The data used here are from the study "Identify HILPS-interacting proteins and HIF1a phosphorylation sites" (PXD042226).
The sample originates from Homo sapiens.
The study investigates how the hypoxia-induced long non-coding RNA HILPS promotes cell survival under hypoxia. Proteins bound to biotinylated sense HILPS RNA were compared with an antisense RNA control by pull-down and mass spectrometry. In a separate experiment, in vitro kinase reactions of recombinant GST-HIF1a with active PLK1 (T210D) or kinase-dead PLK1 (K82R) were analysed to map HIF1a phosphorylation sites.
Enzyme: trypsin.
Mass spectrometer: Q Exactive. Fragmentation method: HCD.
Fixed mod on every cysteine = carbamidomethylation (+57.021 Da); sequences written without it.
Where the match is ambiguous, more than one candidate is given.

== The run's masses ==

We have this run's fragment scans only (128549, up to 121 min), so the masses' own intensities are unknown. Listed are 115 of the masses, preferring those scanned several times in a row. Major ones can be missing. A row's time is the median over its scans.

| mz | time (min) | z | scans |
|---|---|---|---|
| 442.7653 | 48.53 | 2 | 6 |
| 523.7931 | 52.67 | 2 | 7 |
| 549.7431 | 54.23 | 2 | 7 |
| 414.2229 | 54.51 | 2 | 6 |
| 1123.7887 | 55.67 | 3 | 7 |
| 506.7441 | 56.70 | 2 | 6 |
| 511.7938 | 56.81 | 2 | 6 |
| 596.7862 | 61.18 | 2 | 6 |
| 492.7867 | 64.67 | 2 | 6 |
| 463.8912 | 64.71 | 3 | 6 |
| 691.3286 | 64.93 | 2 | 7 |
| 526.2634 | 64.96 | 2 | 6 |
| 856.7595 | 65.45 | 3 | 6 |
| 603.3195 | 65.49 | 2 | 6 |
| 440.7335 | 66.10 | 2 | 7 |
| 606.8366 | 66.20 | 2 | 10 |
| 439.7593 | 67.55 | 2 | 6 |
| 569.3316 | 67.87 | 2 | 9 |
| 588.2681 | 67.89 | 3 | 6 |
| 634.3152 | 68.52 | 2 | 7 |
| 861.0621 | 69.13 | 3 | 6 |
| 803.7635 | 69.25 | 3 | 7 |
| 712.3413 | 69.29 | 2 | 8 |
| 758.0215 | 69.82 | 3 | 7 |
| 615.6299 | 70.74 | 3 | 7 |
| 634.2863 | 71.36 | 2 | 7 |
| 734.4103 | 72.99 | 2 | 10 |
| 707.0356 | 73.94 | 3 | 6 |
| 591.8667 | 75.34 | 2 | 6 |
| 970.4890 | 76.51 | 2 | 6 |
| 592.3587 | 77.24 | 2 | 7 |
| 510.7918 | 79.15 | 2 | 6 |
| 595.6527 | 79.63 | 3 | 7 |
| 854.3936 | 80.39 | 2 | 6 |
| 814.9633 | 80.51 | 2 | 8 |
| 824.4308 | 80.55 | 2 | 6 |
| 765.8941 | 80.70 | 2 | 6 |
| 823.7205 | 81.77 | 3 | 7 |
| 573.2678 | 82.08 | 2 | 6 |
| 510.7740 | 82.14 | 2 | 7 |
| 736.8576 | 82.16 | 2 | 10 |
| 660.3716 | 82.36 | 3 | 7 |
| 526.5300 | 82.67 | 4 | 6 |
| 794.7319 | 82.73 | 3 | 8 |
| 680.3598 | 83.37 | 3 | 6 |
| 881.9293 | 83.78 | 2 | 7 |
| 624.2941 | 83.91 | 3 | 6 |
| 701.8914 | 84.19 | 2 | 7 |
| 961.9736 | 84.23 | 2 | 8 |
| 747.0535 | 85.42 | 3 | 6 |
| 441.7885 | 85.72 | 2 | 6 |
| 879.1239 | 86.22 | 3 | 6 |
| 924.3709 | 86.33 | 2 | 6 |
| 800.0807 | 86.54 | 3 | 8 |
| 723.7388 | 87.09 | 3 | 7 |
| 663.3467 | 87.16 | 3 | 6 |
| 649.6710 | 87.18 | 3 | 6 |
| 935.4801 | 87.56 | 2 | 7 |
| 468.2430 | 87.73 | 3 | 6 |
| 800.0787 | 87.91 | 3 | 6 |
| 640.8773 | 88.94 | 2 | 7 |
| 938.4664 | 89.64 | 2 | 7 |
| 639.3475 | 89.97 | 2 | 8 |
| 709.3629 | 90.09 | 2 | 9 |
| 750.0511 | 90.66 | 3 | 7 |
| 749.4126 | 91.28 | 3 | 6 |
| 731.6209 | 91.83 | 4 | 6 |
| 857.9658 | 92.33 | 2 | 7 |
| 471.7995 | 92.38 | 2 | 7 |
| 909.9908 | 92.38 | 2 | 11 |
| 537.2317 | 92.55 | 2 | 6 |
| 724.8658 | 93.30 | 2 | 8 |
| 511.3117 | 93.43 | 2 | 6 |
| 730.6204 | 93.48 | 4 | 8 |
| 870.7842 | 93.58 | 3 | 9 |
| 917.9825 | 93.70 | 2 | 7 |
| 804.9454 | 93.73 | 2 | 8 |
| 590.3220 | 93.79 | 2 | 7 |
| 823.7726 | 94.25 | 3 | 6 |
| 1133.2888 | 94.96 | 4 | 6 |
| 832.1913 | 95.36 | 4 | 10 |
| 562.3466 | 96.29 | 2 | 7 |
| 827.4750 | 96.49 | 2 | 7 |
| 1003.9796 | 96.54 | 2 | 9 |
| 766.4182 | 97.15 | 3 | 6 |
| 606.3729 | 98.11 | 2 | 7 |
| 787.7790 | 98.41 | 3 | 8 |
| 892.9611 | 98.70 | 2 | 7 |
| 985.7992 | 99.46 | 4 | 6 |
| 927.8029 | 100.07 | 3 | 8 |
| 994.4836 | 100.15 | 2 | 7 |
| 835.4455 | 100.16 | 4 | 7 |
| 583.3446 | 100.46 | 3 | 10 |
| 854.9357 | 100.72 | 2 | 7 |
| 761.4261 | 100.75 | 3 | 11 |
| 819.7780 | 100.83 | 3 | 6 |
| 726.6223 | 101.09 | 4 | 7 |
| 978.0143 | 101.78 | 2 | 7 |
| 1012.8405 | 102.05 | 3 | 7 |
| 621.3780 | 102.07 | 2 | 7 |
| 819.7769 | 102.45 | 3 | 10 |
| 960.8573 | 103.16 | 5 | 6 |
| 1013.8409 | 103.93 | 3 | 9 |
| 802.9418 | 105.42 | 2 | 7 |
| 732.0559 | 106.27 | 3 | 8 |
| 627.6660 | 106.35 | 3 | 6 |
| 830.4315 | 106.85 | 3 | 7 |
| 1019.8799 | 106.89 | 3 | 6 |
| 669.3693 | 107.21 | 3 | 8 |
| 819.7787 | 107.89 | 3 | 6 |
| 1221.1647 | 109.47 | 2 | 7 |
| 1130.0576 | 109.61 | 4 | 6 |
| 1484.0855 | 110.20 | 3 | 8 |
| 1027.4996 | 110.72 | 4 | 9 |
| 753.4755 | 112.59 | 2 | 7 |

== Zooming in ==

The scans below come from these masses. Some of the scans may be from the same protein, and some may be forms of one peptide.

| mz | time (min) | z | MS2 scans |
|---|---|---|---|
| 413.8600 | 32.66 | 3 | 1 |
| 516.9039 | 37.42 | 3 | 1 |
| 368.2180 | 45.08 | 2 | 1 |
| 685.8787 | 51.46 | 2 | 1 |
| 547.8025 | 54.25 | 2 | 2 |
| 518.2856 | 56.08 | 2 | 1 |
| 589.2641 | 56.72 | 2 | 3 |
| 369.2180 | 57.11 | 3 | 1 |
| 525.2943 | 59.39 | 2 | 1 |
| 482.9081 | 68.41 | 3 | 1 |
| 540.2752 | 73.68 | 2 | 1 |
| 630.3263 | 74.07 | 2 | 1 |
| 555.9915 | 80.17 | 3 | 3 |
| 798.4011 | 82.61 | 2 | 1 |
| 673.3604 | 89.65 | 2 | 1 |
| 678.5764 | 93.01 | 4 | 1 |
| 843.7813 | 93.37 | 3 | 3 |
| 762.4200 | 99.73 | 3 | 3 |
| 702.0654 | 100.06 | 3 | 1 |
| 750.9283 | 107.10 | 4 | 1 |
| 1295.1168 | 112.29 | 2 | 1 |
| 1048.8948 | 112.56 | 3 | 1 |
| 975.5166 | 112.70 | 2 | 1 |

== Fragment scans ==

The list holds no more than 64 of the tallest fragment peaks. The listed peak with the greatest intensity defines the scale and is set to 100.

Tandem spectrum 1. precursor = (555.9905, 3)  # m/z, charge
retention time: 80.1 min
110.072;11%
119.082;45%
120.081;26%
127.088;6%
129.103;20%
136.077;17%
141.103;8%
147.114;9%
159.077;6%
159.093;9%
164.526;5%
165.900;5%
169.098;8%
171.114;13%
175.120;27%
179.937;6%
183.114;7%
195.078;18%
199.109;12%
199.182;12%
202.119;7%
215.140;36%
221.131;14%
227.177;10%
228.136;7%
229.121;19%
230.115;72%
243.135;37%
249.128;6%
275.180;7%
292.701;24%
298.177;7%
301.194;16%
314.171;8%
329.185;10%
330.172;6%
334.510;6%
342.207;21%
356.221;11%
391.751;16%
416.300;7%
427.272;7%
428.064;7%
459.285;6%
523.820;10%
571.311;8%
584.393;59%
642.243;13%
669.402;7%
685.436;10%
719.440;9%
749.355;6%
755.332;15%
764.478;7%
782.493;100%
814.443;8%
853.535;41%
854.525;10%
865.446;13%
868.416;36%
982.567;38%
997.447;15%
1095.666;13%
Top hit: TQVELLEAPTPALKR
Match probability: 99%
Runners-up: n/a
From: Glycogen [starch] synthase, muscle (GYS1, P13807)
Peaks accounted for: AP-CO internal 141.103; AP internal 169.098; PT-CO internal 171.114; y1 175.120; PT internal 199.109; LL-CO internal 199.182; a2 202.119; EL-CO internal 215.140; LL internal 227.177; QV internal 228.136; VE internal 229.121; b2 230.115; EL internal 243.135; y5++ 292.701; a3 301.194; LEA internal 314.171; b3 329.185; VEL internal 342.207; ELL internal 356.221; y7++ 391.751; y3 416.300; y8++ 427.272; b5 571.311; y5 584.393; y12++ 669.402; y6 685.436; y7-H2O 764.478; y7 782.493; y8 853.535; y9 982.567; y10 1095.666

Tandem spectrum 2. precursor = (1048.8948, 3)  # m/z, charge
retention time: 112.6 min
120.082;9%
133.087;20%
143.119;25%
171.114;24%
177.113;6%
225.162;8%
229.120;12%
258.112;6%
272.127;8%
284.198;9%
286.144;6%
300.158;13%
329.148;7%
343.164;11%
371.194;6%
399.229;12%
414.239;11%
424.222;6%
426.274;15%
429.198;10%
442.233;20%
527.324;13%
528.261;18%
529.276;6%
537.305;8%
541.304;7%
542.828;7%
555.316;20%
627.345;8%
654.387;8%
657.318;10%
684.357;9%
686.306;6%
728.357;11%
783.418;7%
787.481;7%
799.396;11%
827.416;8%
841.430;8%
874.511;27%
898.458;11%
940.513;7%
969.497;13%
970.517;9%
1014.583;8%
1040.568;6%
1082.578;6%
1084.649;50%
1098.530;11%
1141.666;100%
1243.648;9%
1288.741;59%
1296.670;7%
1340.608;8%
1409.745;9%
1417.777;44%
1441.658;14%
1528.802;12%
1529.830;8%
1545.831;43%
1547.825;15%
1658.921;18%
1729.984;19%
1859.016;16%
Top hit: unknown

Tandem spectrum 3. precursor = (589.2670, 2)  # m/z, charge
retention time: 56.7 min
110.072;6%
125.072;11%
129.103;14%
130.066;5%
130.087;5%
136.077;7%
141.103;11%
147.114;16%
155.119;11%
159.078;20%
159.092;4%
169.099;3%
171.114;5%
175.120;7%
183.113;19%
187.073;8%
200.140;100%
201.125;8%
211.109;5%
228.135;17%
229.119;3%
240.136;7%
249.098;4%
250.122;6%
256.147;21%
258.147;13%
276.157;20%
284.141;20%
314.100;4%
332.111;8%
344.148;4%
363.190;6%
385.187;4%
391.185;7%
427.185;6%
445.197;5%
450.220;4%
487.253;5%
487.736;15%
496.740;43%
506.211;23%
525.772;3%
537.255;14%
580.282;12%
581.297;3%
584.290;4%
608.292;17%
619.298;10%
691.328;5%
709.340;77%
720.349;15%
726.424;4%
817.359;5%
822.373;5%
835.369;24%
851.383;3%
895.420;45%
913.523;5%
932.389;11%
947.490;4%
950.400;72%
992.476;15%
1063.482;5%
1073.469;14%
Top hit: NLDDTIDDEK
Match probability: 99%
Runners-up: n/a
From: Polyadenylate-binding protein 4 (PABPC4, Q13310) (or a close relative)
Peaks accounted for: y1-H2O 129.103; y1-NH3 130.087; y1 147.114; a2 200.140; b2-NH3 211.109; b2 228.135; y2-H2O 258.147; y2 276.157; DDT-H2O internal 314.100; DDT internal 332.111; LDD internal 344.148; y3 391.185; LDDT internal 445.197; y4 506.211; y5 619.298; y6 720.349; y7-H2O 817.359; y7 835.369; y8-H2O 932.389; y8 950.400; y9 1063.482
Probable co-eluting peptide: DAPWTASSSEK (2+, m/z 589.77): b2 187.073; y3 363.190; y4 450.220; y5 537.255; y6 608.292; y7 709.340; y8 895.420; y9 992.476

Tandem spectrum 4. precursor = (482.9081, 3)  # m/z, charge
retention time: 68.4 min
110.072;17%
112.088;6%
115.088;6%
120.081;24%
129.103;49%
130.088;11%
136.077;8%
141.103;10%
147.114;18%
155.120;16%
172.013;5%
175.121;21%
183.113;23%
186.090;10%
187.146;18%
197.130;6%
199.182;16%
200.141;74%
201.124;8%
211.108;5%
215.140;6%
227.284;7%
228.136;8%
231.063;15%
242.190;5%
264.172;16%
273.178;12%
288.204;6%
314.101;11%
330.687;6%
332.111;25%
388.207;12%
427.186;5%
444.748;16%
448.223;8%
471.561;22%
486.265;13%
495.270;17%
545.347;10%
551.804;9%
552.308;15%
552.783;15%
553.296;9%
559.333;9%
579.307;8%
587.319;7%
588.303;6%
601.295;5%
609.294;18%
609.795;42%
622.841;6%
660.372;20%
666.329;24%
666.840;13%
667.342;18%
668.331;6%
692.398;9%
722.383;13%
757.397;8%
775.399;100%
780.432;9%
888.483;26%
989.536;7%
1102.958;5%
Relative to scan 3, the neutral mass is about 269.18 Da heavier. The peaks in common include scan 3's b2. Moved by the same mass: scan 3's y2 to 545.347 (y4 here), y3 to 660.372 (y5 here), y4 to 775.399 (y6 here), y5 to 888.483 (y7 here), y6 to 989.536 (y8 here).
Top hit: NLDDTIDDEKLR
Match probability: 99%
Runners-up: n/a
From: Polyadenylate-binding protein 4 (PABPC4, Q13310) (or a close relative)
Peaks accounted for: imm R-NH3 112.088; y1 175.121; TI-CO internal 187.146; TI-H2O internal 197.130; a2 200.141; b2-NH3 211.108; TI internal 215.140; b2 228.136; DD internal 231.063; KL internal 242.190; y4-H2O++ 264.172; y4++ 273.178; y2 288.204; DDT-H2O internal 314.101; y5++ 330.687; DDT internal 332.111; y6++ 388.207; y7++ 444.748; y8-H2O++ 486.265; y8++ 495.270; y4 545.347; y9++ 552.783; y10-H2O++ 601.295; y5 660.372; y11++ 666.840; y11++ 13C 667.342; y6-H2O 757.397; y6 775.399; y7 888.483; y8 989.536

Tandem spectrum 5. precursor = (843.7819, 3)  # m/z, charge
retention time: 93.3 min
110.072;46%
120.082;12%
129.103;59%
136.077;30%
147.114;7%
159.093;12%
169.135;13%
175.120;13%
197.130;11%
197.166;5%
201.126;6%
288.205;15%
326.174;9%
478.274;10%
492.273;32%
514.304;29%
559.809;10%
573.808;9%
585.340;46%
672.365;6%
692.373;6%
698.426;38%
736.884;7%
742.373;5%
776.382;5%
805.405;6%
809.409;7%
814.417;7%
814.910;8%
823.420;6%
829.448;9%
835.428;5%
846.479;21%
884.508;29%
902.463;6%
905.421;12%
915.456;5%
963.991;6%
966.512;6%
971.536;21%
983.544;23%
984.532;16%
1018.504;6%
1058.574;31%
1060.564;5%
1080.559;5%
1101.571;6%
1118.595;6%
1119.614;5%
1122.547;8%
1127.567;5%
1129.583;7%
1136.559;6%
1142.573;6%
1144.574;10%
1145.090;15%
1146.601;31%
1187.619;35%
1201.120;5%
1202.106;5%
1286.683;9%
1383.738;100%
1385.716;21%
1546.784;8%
Top hit: KIETFLNHYPVESSWIAPELR
Match probability: 99%
Runners-up: n/a
From: ATP-dependent RNA helicase DHX30 (DHX30, Q7L2E3)
Peaks accounted for: imm H 110.072; imm F 120.082; imm Y 136.077; imm W 159.093; PV-CO internal 169.135; y1 175.120; PV internal 197.130; y2 288.205; PVE internal 326.174; b8++ 492.273; y4 514.304; b9++ 573.808; y5 585.340; y12++ 692.373; y6 698.426; b14-H2O++ 814.417; b14-NH3++ 814.910; b14++ 823.420; b7-NH3 829.448; b7 846.479; y7 884.508; b16-H2O++ 963.991; b8-NH3 966.512; y8 971.536; b8 983.544; y9 1058.574; b9-NH3 1129.583; y19++ 1144.574; b9 1146.601; y10 1187.619; y20++ 1201.120; y11 1286.683; y12 1383.738; y13 1546.784

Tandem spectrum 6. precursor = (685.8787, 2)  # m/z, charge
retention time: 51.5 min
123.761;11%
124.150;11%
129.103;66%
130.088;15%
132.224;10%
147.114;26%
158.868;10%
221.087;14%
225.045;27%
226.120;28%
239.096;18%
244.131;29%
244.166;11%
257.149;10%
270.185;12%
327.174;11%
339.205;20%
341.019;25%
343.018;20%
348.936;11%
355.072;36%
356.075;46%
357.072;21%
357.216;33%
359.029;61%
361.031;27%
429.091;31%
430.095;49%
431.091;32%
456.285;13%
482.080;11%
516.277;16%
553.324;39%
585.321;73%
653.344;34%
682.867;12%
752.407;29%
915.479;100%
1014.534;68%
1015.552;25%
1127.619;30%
Top hit: DKLVYVHTNGPK
Match probability: 99%
Runners-up: n/a
From: ATP-dependent RNA helicase DHX30 (DHX30, Q7L2E3)
Peaks accounted for: y1-H2O 129.103; y1-NH3 130.088; y1 147.114; b2-H2O 226.120; b2 244.131; y2 244.166; y6++ 327.174; b3-H2O 339.205; b3 357.216; b4 456.285; y5 516.277; y6 653.344; y7 752.407; y8 915.479; y9 1014.534; y10 1127.619

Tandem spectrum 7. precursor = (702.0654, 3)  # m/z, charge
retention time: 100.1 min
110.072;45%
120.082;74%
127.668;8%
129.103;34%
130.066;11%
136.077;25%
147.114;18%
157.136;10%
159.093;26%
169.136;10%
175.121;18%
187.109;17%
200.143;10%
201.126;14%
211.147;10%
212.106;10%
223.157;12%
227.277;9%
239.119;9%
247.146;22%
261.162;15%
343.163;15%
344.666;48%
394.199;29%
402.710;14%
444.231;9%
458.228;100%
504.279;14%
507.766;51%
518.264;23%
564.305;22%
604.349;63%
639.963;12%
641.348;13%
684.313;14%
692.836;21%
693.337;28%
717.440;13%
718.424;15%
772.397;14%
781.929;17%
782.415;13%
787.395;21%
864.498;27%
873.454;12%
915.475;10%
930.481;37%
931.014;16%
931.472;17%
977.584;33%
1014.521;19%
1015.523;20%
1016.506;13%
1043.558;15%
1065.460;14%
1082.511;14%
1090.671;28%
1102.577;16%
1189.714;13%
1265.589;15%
Top hit: HLANHDVQVILFLPNFVK
Match probability: 99%
Runners-up: n/a
From: Enhancer of mRNA-decapping protein 3 (EDC3, Q96F86)
Peaks accounted for: imm H 110.072; imm F 120.082; y1-H2O 129.103; y1 147.114; LP internal 211.147; PN internal 212.106; a2 223.157; FV internal 247.146; LF internal 261.162; DVQ internal 343.163; b6++ 344.666; b7++ 394.199; b8++ 458.228; b9++ 507.766; b10++ 564.305; y5 604.349; y6 717.440; b7 787.395; y7 864.498; y8 977.584; b9 1014.521; b9 13C 1015.523; y9 1090.671

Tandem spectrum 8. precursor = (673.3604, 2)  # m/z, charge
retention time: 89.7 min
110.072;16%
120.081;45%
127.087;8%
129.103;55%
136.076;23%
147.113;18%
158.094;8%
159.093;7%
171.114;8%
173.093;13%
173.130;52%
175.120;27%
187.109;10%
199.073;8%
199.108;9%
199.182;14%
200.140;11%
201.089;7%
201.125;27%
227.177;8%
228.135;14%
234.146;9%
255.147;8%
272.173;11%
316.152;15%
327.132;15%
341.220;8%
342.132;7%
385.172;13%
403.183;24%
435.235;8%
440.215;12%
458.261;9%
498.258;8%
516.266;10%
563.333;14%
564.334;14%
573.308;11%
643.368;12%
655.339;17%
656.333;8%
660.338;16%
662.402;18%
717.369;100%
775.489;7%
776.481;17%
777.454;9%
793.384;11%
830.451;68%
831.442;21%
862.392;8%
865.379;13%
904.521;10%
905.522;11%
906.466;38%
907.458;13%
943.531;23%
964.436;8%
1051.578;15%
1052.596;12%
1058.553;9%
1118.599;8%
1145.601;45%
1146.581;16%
Top hit: SISDLIGSLNNGR
Match probability: 99%
Runners-up: n/a
From: DNA repair endonuclease XPF (ERCC4, Q92889)
Peaks accounted for: y1-NH3 158.094; a2 173.130; y1 175.120; b2 201.125; ISD internal 316.152; b4-H2O 385.172; b4 403.183; b5-H2O 498.258; b5 516.266; y5 573.308; y6 660.338; y7 717.369; y8 830.451; y9 943.531; y10 1058.553; y11 1145.601

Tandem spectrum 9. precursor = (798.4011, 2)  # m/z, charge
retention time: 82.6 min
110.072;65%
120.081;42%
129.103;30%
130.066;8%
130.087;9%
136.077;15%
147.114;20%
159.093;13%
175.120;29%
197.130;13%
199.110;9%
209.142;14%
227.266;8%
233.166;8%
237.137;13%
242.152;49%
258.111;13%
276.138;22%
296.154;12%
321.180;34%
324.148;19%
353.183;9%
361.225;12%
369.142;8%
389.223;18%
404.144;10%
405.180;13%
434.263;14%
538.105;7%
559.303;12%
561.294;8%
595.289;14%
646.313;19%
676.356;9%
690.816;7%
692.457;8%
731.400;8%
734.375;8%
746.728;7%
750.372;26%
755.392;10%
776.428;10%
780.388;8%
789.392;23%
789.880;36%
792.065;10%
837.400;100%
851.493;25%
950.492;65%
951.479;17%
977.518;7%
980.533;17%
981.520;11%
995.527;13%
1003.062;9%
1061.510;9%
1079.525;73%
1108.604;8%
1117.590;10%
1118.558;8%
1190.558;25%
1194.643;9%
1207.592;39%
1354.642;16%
Top hit: GALFQEISSNDISSK
Match probability: 99%
Runners-up: n/a
From: DNA repair endonuclease XPF (ERCC4, Q92889)
Peaks accounted for: imm F 120.081; y1-H2O 129.103; y1-NH3 130.087; y1 147.114; b3 242.152; QE internal 258.111; FQ internal 276.138; y3 321.180; a4 361.225; b4 389.223; SSND internal 404.144; FQE internal 405.180; y4 434.263; y11-H2O++ 595.289; y13++ 734.375; y7 750.372; p-H2O++ 789.392; y8 837.400; y9 950.492; y10-H2O 1061.510; y10 1079.525; y11-NH3 1190.558; y11 1207.592; y12 1354.642

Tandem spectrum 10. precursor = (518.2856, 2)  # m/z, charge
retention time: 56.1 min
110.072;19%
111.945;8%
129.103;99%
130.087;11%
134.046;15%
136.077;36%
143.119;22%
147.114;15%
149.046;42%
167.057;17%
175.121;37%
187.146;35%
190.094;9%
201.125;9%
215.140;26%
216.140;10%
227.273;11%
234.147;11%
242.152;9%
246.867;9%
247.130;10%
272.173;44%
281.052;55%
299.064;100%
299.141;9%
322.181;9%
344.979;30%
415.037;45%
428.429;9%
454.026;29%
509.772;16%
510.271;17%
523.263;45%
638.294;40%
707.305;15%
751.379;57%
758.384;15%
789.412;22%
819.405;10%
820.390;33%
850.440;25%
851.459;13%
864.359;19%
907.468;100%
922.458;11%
Top hit: KGVLDGYGAR
Match probability: 99%
Runners-up: n/a
From: Transcriptional repressor NF-X1 (NFX1, Q12986)
Peaks accounted for: imm Y 136.077; y1 175.121; p-NH3++ 509.772; p-NH3++ 13C 510.271; y5 523.263; y6 638.294; y7 751.379; y8 850.440; y9 907.468

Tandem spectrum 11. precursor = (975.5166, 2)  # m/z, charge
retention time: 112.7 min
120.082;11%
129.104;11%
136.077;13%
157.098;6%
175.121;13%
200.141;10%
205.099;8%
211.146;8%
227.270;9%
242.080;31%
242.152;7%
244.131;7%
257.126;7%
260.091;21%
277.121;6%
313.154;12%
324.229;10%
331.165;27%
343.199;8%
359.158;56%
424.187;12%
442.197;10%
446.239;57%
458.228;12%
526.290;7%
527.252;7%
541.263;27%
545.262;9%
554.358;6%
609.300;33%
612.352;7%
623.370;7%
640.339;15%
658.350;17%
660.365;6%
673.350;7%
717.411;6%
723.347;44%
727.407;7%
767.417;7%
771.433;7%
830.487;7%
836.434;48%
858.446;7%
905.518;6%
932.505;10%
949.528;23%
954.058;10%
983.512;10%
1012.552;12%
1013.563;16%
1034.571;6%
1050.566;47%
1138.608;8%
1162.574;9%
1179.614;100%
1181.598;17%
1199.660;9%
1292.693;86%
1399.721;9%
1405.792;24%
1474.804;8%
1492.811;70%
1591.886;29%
Top hit: DSGVVSLIETLLNYPSSR
Match probability: 99%
Runners-up: n/a
From: G-protein coupled receptor-associated sorting protein 2 (GPRASP2, Q96D09) (or a close relative)
Peaks accounted for: GV-CO internal 129.104; imm Y 136.077; GV internal 157.098; y1 175.121; b3-H2O 242.080; SGV internal 244.131; b3 260.091; a4 331.165; SGVV internal 343.199; b4 359.158; y4 446.239; b5 458.228; b6-H2O 527.252; b6 545.262; y5 609.300; b7-H2O 640.339; b7 658.350; y6 723.347; b8 771.433; y7 836.434; y8-NH3 932.505; y8 949.528; b10-H2O 983.512; y9 1050.566; y10-NH3 1162.574; y10 1179.614; y11 1292.693; y12 1405.792; y13-H2O 1474.804; y13 1492.811; y14 1591.886

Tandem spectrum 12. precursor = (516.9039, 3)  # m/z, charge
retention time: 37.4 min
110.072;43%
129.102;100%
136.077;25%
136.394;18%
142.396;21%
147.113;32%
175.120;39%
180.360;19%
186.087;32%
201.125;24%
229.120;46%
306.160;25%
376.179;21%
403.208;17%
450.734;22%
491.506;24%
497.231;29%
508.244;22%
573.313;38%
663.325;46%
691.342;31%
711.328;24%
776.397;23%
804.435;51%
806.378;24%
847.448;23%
Top hit: no confident match

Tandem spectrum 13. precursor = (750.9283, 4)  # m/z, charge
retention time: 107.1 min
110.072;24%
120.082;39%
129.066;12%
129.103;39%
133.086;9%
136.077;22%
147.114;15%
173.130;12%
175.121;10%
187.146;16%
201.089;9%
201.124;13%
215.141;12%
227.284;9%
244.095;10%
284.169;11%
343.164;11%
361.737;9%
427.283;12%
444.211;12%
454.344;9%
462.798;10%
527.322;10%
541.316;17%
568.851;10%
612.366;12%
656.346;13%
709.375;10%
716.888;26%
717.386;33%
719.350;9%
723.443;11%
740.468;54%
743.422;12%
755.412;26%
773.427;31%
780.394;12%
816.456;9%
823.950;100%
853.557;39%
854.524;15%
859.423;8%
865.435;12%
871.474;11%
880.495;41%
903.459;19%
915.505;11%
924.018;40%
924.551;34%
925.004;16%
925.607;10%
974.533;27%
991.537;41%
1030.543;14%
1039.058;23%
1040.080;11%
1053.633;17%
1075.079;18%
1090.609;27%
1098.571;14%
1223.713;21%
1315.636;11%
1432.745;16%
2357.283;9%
Top hit: KIVLATNIAETSITINDIVHVVDSGLHK
Match probability: 99%
Runners-up: n/a
From: ATP-dependent RNA helicase DHX30 (DHX30, Q7L2E3)
Peaks accounted for: imm H 110.072; y1-H2O 129.103; y1 147.114; SI-CO internal 173.130; IT-CO internal 187.146; AE internal 201.089; SI internal 201.124; IT internal 215.141; y2 284.169; IND internal 343.164; b7-H2O++ 361.737; b8++ 427.283; TIND internal 444.211; b4 454.344; b9++ 462.798; b10++ 527.322; y5 541.316; b11-H2O++ 568.851; b12-H2O++ 612.366; y6 656.346; y13++ 716.888; y13++ 13C 717.386; b7-NH3 723.443; b7 740.468; y7 755.412; y14++ 773.427; y15++ 823.950; b8 853.557; y16-H2O++ 871.474; y16++ 880.495; y17-NH3++ 915.505; y17++ 924.018; y18++ 974.533; y9 991.537; y19-NH3++ 1030.543; y19++ 1039.058; b10 1053.633; y10 1090.609; b12-H2O 1223.713; y13 1432.745; y22-H2O 2357.283

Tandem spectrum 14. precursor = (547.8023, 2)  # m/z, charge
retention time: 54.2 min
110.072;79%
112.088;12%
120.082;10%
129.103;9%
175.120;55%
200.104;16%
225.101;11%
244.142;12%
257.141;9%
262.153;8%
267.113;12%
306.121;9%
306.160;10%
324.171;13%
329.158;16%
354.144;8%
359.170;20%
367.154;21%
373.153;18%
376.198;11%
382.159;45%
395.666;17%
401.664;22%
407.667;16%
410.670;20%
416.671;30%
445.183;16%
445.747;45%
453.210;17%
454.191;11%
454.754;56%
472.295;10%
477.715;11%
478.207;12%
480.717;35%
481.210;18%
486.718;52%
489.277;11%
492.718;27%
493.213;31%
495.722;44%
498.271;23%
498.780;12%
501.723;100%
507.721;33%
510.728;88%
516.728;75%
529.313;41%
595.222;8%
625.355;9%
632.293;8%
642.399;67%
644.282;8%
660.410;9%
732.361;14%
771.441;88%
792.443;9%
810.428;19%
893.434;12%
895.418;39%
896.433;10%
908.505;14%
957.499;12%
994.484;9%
Top hit: VSHELGPSLR
Match probability: 99%
Runners-up: n/a
From: ATP-dependent RNA helicase DHX30 (DHX30, Q7L2E3)
Peaks accounted for: imm H 110.072; imm R-NH3 112.088; y1 175.120; b3-H2O 306.160; b3 324.171; SHE internal 354.144; y8-H2O++ 445.747; b4 453.210; y8++ 454.754; y4 472.295; y9++ 498.271; y5 529.313; y6 642.399; y7 771.441; y8 908.505

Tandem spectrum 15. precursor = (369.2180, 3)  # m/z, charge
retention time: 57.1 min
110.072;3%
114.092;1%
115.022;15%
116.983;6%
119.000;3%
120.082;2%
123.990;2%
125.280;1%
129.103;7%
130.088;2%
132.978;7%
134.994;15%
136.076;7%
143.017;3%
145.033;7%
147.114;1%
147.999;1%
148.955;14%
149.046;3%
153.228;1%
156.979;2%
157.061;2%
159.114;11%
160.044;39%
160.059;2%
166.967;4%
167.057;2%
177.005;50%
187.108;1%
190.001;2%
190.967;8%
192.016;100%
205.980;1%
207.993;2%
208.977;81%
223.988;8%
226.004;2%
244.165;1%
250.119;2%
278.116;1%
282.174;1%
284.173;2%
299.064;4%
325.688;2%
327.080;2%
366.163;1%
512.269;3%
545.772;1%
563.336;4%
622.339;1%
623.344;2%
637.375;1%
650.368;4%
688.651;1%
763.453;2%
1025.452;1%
Top hit: SVGVISPYRK
Match probability: 90%
Runners-up: n/a
From: Helicase MOV-10 (MOV10, Q9HCE1)
Peaks accounted for: y1-H2O 129.103; y1-NH3 130.088; imm Y 136.076; y1 147.114; a2 159.114; b2 187.108; y4++ 282.174; y5++ 325.688; y4 563.336; y5 650.368; y6 763.453

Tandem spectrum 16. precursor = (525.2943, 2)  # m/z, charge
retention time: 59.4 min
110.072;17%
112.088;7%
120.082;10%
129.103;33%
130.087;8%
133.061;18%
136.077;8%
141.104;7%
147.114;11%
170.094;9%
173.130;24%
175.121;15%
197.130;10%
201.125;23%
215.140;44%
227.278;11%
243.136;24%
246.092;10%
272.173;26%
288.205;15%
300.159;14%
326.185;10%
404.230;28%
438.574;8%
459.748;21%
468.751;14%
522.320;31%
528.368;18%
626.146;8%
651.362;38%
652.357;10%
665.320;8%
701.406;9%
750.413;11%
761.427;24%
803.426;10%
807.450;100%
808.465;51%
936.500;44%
Top hit: IEGVEHLPR
Match probability: 99%
Runners-up: n/a
From: DNA repair endonuclease XPF (ERCC4, Q92889)
Peaks accounted for: imm H 110.072; imm R-NH3 112.088; y1 175.121; a2 215.140; b2 243.136; y2 272.173; b3 300.159; y5++ 326.185; y7++ 404.230; y8-H2O++ 459.748; y8++ 468.751; y4 522.320; y5 651.362; y7 807.450; y8 936.500

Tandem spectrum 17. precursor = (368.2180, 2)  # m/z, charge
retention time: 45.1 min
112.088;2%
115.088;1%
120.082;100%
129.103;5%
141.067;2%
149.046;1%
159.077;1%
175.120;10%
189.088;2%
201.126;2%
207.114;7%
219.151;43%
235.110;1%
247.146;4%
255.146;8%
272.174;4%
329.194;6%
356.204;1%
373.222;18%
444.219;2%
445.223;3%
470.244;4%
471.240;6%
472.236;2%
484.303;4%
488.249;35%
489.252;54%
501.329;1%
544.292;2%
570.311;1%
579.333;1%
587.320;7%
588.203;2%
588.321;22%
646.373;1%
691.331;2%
Top hit: AVVHGPR
Match probability: 30%
Runners-up: n/a
From: Krueppel-like factor 13 (KLF13, Q9Y2Y9), if the peptide is right
Peaks accounted for: imm R-NH3 112.088; y1 175.120; y2-NH3 255.146; y2 272.174; y3 329.194

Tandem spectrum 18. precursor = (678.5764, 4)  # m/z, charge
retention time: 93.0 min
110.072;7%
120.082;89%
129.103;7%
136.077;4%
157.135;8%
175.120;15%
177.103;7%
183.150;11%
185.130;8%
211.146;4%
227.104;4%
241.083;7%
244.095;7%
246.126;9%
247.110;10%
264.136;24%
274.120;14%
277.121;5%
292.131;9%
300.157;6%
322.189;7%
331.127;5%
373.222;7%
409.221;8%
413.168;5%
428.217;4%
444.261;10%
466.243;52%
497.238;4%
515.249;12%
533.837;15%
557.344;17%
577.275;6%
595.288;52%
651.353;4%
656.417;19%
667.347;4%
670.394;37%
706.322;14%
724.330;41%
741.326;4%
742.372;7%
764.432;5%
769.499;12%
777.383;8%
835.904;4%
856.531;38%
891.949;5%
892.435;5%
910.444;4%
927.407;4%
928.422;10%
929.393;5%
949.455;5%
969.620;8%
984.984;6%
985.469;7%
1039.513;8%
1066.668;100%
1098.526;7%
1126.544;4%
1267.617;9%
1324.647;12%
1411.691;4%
Top hit: unknown

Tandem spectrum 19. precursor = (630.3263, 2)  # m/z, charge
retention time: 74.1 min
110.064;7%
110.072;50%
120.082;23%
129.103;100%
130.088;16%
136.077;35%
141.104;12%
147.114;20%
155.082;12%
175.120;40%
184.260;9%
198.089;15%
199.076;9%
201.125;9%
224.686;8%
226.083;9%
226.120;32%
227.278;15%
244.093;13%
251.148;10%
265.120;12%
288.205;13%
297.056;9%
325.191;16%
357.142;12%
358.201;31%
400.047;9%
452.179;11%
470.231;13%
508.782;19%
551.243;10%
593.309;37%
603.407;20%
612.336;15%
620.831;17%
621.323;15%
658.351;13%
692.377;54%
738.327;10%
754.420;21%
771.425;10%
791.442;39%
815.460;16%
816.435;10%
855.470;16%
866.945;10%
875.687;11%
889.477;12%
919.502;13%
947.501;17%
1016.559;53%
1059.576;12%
Top hit: QDPQVVSPFSR
Match probability: 99%
Runners-up: n/a
From: Transcriptional repressor NF-X1 (NFX1, Q12986)
Peaks accounted for: imm F 120.082; y1 175.120; b2-H2O 226.083; b2 244.093; PQV internal 325.191; b4-NH3 452.179; y9++ 508.782; b5-NH3 551.243; y5 593.309; p-H2O++ 621.323; y6 692.377; y7 791.442; y8 919.502; y9 1016.559

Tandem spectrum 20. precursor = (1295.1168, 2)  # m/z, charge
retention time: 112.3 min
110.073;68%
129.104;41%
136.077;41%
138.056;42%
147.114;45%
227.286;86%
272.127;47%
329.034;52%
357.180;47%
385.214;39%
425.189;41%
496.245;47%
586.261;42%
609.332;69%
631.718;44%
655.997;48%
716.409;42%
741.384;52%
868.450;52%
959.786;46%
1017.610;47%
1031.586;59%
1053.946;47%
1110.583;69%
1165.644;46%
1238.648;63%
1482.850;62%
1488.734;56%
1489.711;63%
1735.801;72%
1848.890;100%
Top hit: GVDLDQLLDMSYEQ[Deamidated]LMQLYSAR
Match probability: 80%
Runners-up: n/a
From: Small ribosomal subunit protein uS19 (RPS15, P62841), if the peptide is right
Peaks accounted for: a2 129.104; imm Y 136.077; b3 272.127; LDQ internal 357.180; b4 385.214; y4 496.245; y5 609.332; b7 741.384; y7 868.450; y9 1110.583; y12 1489.711; y14 1735.801; y15 1848.890

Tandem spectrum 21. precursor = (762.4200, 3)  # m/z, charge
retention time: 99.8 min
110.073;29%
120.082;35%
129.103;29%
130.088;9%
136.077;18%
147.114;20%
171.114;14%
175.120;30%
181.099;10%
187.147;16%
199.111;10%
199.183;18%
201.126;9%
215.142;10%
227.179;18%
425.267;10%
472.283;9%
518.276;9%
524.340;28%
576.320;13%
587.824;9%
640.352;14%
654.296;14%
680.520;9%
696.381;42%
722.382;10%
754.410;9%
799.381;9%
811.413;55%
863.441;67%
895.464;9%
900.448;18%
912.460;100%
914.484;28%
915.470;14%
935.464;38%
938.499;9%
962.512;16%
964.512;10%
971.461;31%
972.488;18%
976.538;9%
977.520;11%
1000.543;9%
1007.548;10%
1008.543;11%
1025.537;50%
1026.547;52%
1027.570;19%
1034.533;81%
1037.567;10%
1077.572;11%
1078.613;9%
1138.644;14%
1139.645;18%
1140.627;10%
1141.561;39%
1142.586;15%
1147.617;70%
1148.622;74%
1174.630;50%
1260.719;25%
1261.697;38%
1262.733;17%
Top hit: DSSQVHPLAVLLLTDGDVHIR
Match probability: 99%
Runners-up: n/a
From: ATP-dependent RNA helicase DHX30 (DHX30, Q7L2E3)
Peaks accounted for: imm H 110.073; y1 175.120; y3 425.267; y4 524.340; b6 654.296; y6 696.381; y7 811.413; y8 912.460; b9 935.464; y9-H2O 1007.548; y9-H2O 13C 1008.543; y9 1025.537; y9 13C 1026.547; b10 1034.533; y10 1138.644; y10 13C 1139.645; b11 1147.617; b11 13C 1148.622; b12 1260.719

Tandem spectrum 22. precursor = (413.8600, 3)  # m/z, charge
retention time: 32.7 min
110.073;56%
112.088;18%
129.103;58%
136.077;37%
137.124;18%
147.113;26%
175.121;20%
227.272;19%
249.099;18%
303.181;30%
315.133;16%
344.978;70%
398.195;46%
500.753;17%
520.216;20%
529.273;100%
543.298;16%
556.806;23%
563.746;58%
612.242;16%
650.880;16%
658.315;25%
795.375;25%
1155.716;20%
Top hit: LSDEHEPEQR
Match probability: 99%
Runners-up: n/a
From: Lariat debranching enzyme (DBR1, Q9UK59)
Peaks accounted for: imm H 110.073; imm R-NH3 112.088; y1 175.121; y2 303.181; y6++ 398.195; y8++ 520.216; y4 529.273; y9++ 563.746; y5 658.315; y6 795.375

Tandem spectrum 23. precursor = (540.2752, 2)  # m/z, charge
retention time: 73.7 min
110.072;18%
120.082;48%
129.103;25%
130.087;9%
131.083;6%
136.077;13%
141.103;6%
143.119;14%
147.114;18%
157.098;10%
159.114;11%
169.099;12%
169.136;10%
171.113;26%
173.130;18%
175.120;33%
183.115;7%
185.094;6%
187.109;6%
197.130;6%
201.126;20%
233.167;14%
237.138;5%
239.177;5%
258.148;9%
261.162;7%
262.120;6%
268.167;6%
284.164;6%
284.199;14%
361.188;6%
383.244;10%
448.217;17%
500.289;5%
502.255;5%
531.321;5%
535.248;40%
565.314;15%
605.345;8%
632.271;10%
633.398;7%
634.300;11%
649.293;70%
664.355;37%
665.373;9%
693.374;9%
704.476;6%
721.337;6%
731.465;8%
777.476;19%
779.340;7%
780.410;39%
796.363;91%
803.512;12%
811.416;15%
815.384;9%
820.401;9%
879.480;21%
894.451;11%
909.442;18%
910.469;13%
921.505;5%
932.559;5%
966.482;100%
Top hit: IGLFNSSADR
Match probability: 90%
Runners-up: n/a
From: Glycogen [starch] synthase, muscle (GYS1, P13807)
Peaks accounted for: imm F 120.082; a2 143.119; b2 171.113; y1 175.120; LF-CO internal 233.167; LF internal 261.162; FN internal 262.120; b3 284.199; y3 361.188; y4 448.217; y5 535.248; y6-NH3 632.271; y6 649.293; y7-NH3 779.340; y7 796.363; y8 909.442

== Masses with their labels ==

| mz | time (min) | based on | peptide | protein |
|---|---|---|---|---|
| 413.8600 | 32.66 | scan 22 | LSDEHEPEQR | DBR1 |
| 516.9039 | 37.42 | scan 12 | no label | - |
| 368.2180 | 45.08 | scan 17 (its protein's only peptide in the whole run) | AVVHGPR (only a guess) | KLF13, if the peptide is right (rests on one peptide) |
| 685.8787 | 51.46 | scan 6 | DKLVYVHTNGPK | DHX30 |
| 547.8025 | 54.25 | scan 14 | VSHELGPSLR | DHX30 |
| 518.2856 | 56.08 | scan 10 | KGVLDGYGAR | NFX1 |
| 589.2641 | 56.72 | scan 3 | NLDDTIDDEK | PABPC4 (or a close relative) |
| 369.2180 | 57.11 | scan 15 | SVGVISPYRK | MOV10 |
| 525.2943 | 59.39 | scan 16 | IEGVEHLPR | ERCC4 |
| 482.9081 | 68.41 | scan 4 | NLDDTIDDEKLR | PABPC4 (or a close relative) |
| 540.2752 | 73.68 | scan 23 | IGLFNSSADR | GYS1 |
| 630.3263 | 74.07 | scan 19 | QDPQVVSPFSR | NFX1 |
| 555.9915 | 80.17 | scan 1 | TQVELLEAPTPALKR | GYS1 |
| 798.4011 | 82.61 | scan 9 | GALFQEISSNDISSK | ERCC4 |
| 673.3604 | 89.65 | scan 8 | SISDLIGSLNNGR | ERCC4 |
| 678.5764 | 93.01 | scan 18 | no label | - |
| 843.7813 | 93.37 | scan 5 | KIETFLNHYPVESSWIAPELR | DHX30 |
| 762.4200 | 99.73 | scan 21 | DSSQVHPLAVLLLTDGDVHIR | DHX30 |
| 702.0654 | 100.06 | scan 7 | HLANHDVQVILFLPNFVK | EDC3 |
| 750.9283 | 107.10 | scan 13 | KIVLATNIAETSITINDIVHVVDSGLHK | DHX30 |
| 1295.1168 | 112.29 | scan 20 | GVDLDQLLDMSYEQ[Deamidated]LMQLYSAR (uncertain) | RPS15, if the peptide is right |
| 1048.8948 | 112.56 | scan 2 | no label | - |
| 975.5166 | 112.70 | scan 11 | DSGVVSLIETLLNYPSSR | GPRASP2 (or a close relative) |

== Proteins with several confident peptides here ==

- Scans 1 and 23: 2 peptides of Glycogen [starch] synthase, muscle (GYS1, P13807). These scans cover residues 75-89 and 463-472 of its 737 residues.
- Scans 3 and 4: 2 peptides of Polyadenylate-binding protein 4 (PABPC4, Q13310). These scans cover residues 300-311 of its 644 residues. Each could also come from a close relative.
- Scans 5, 6, 13, 14 and 21: 5 peptides of ATP-dependent RNA helicase DHX30 (DHX30, Q7L2E3). These scans cover residues 72-83, 357-377, 503-512, 726-753 and 1090-1110 of its 1194 residues.
- Scans 8, 9 and 16: 3 peptides of DNA repair endonuclease XPF (ERCC4, Q92889). These scans cover residues 78-86, 728-740 and 773-787 of its 916 residues.
- Scans 10 and 19: 2 peptides of Transcriptional repressor NF-X1 (NFX1, Q12986). These scans cover residues 225-234 and 320-330 of its 1120 residues.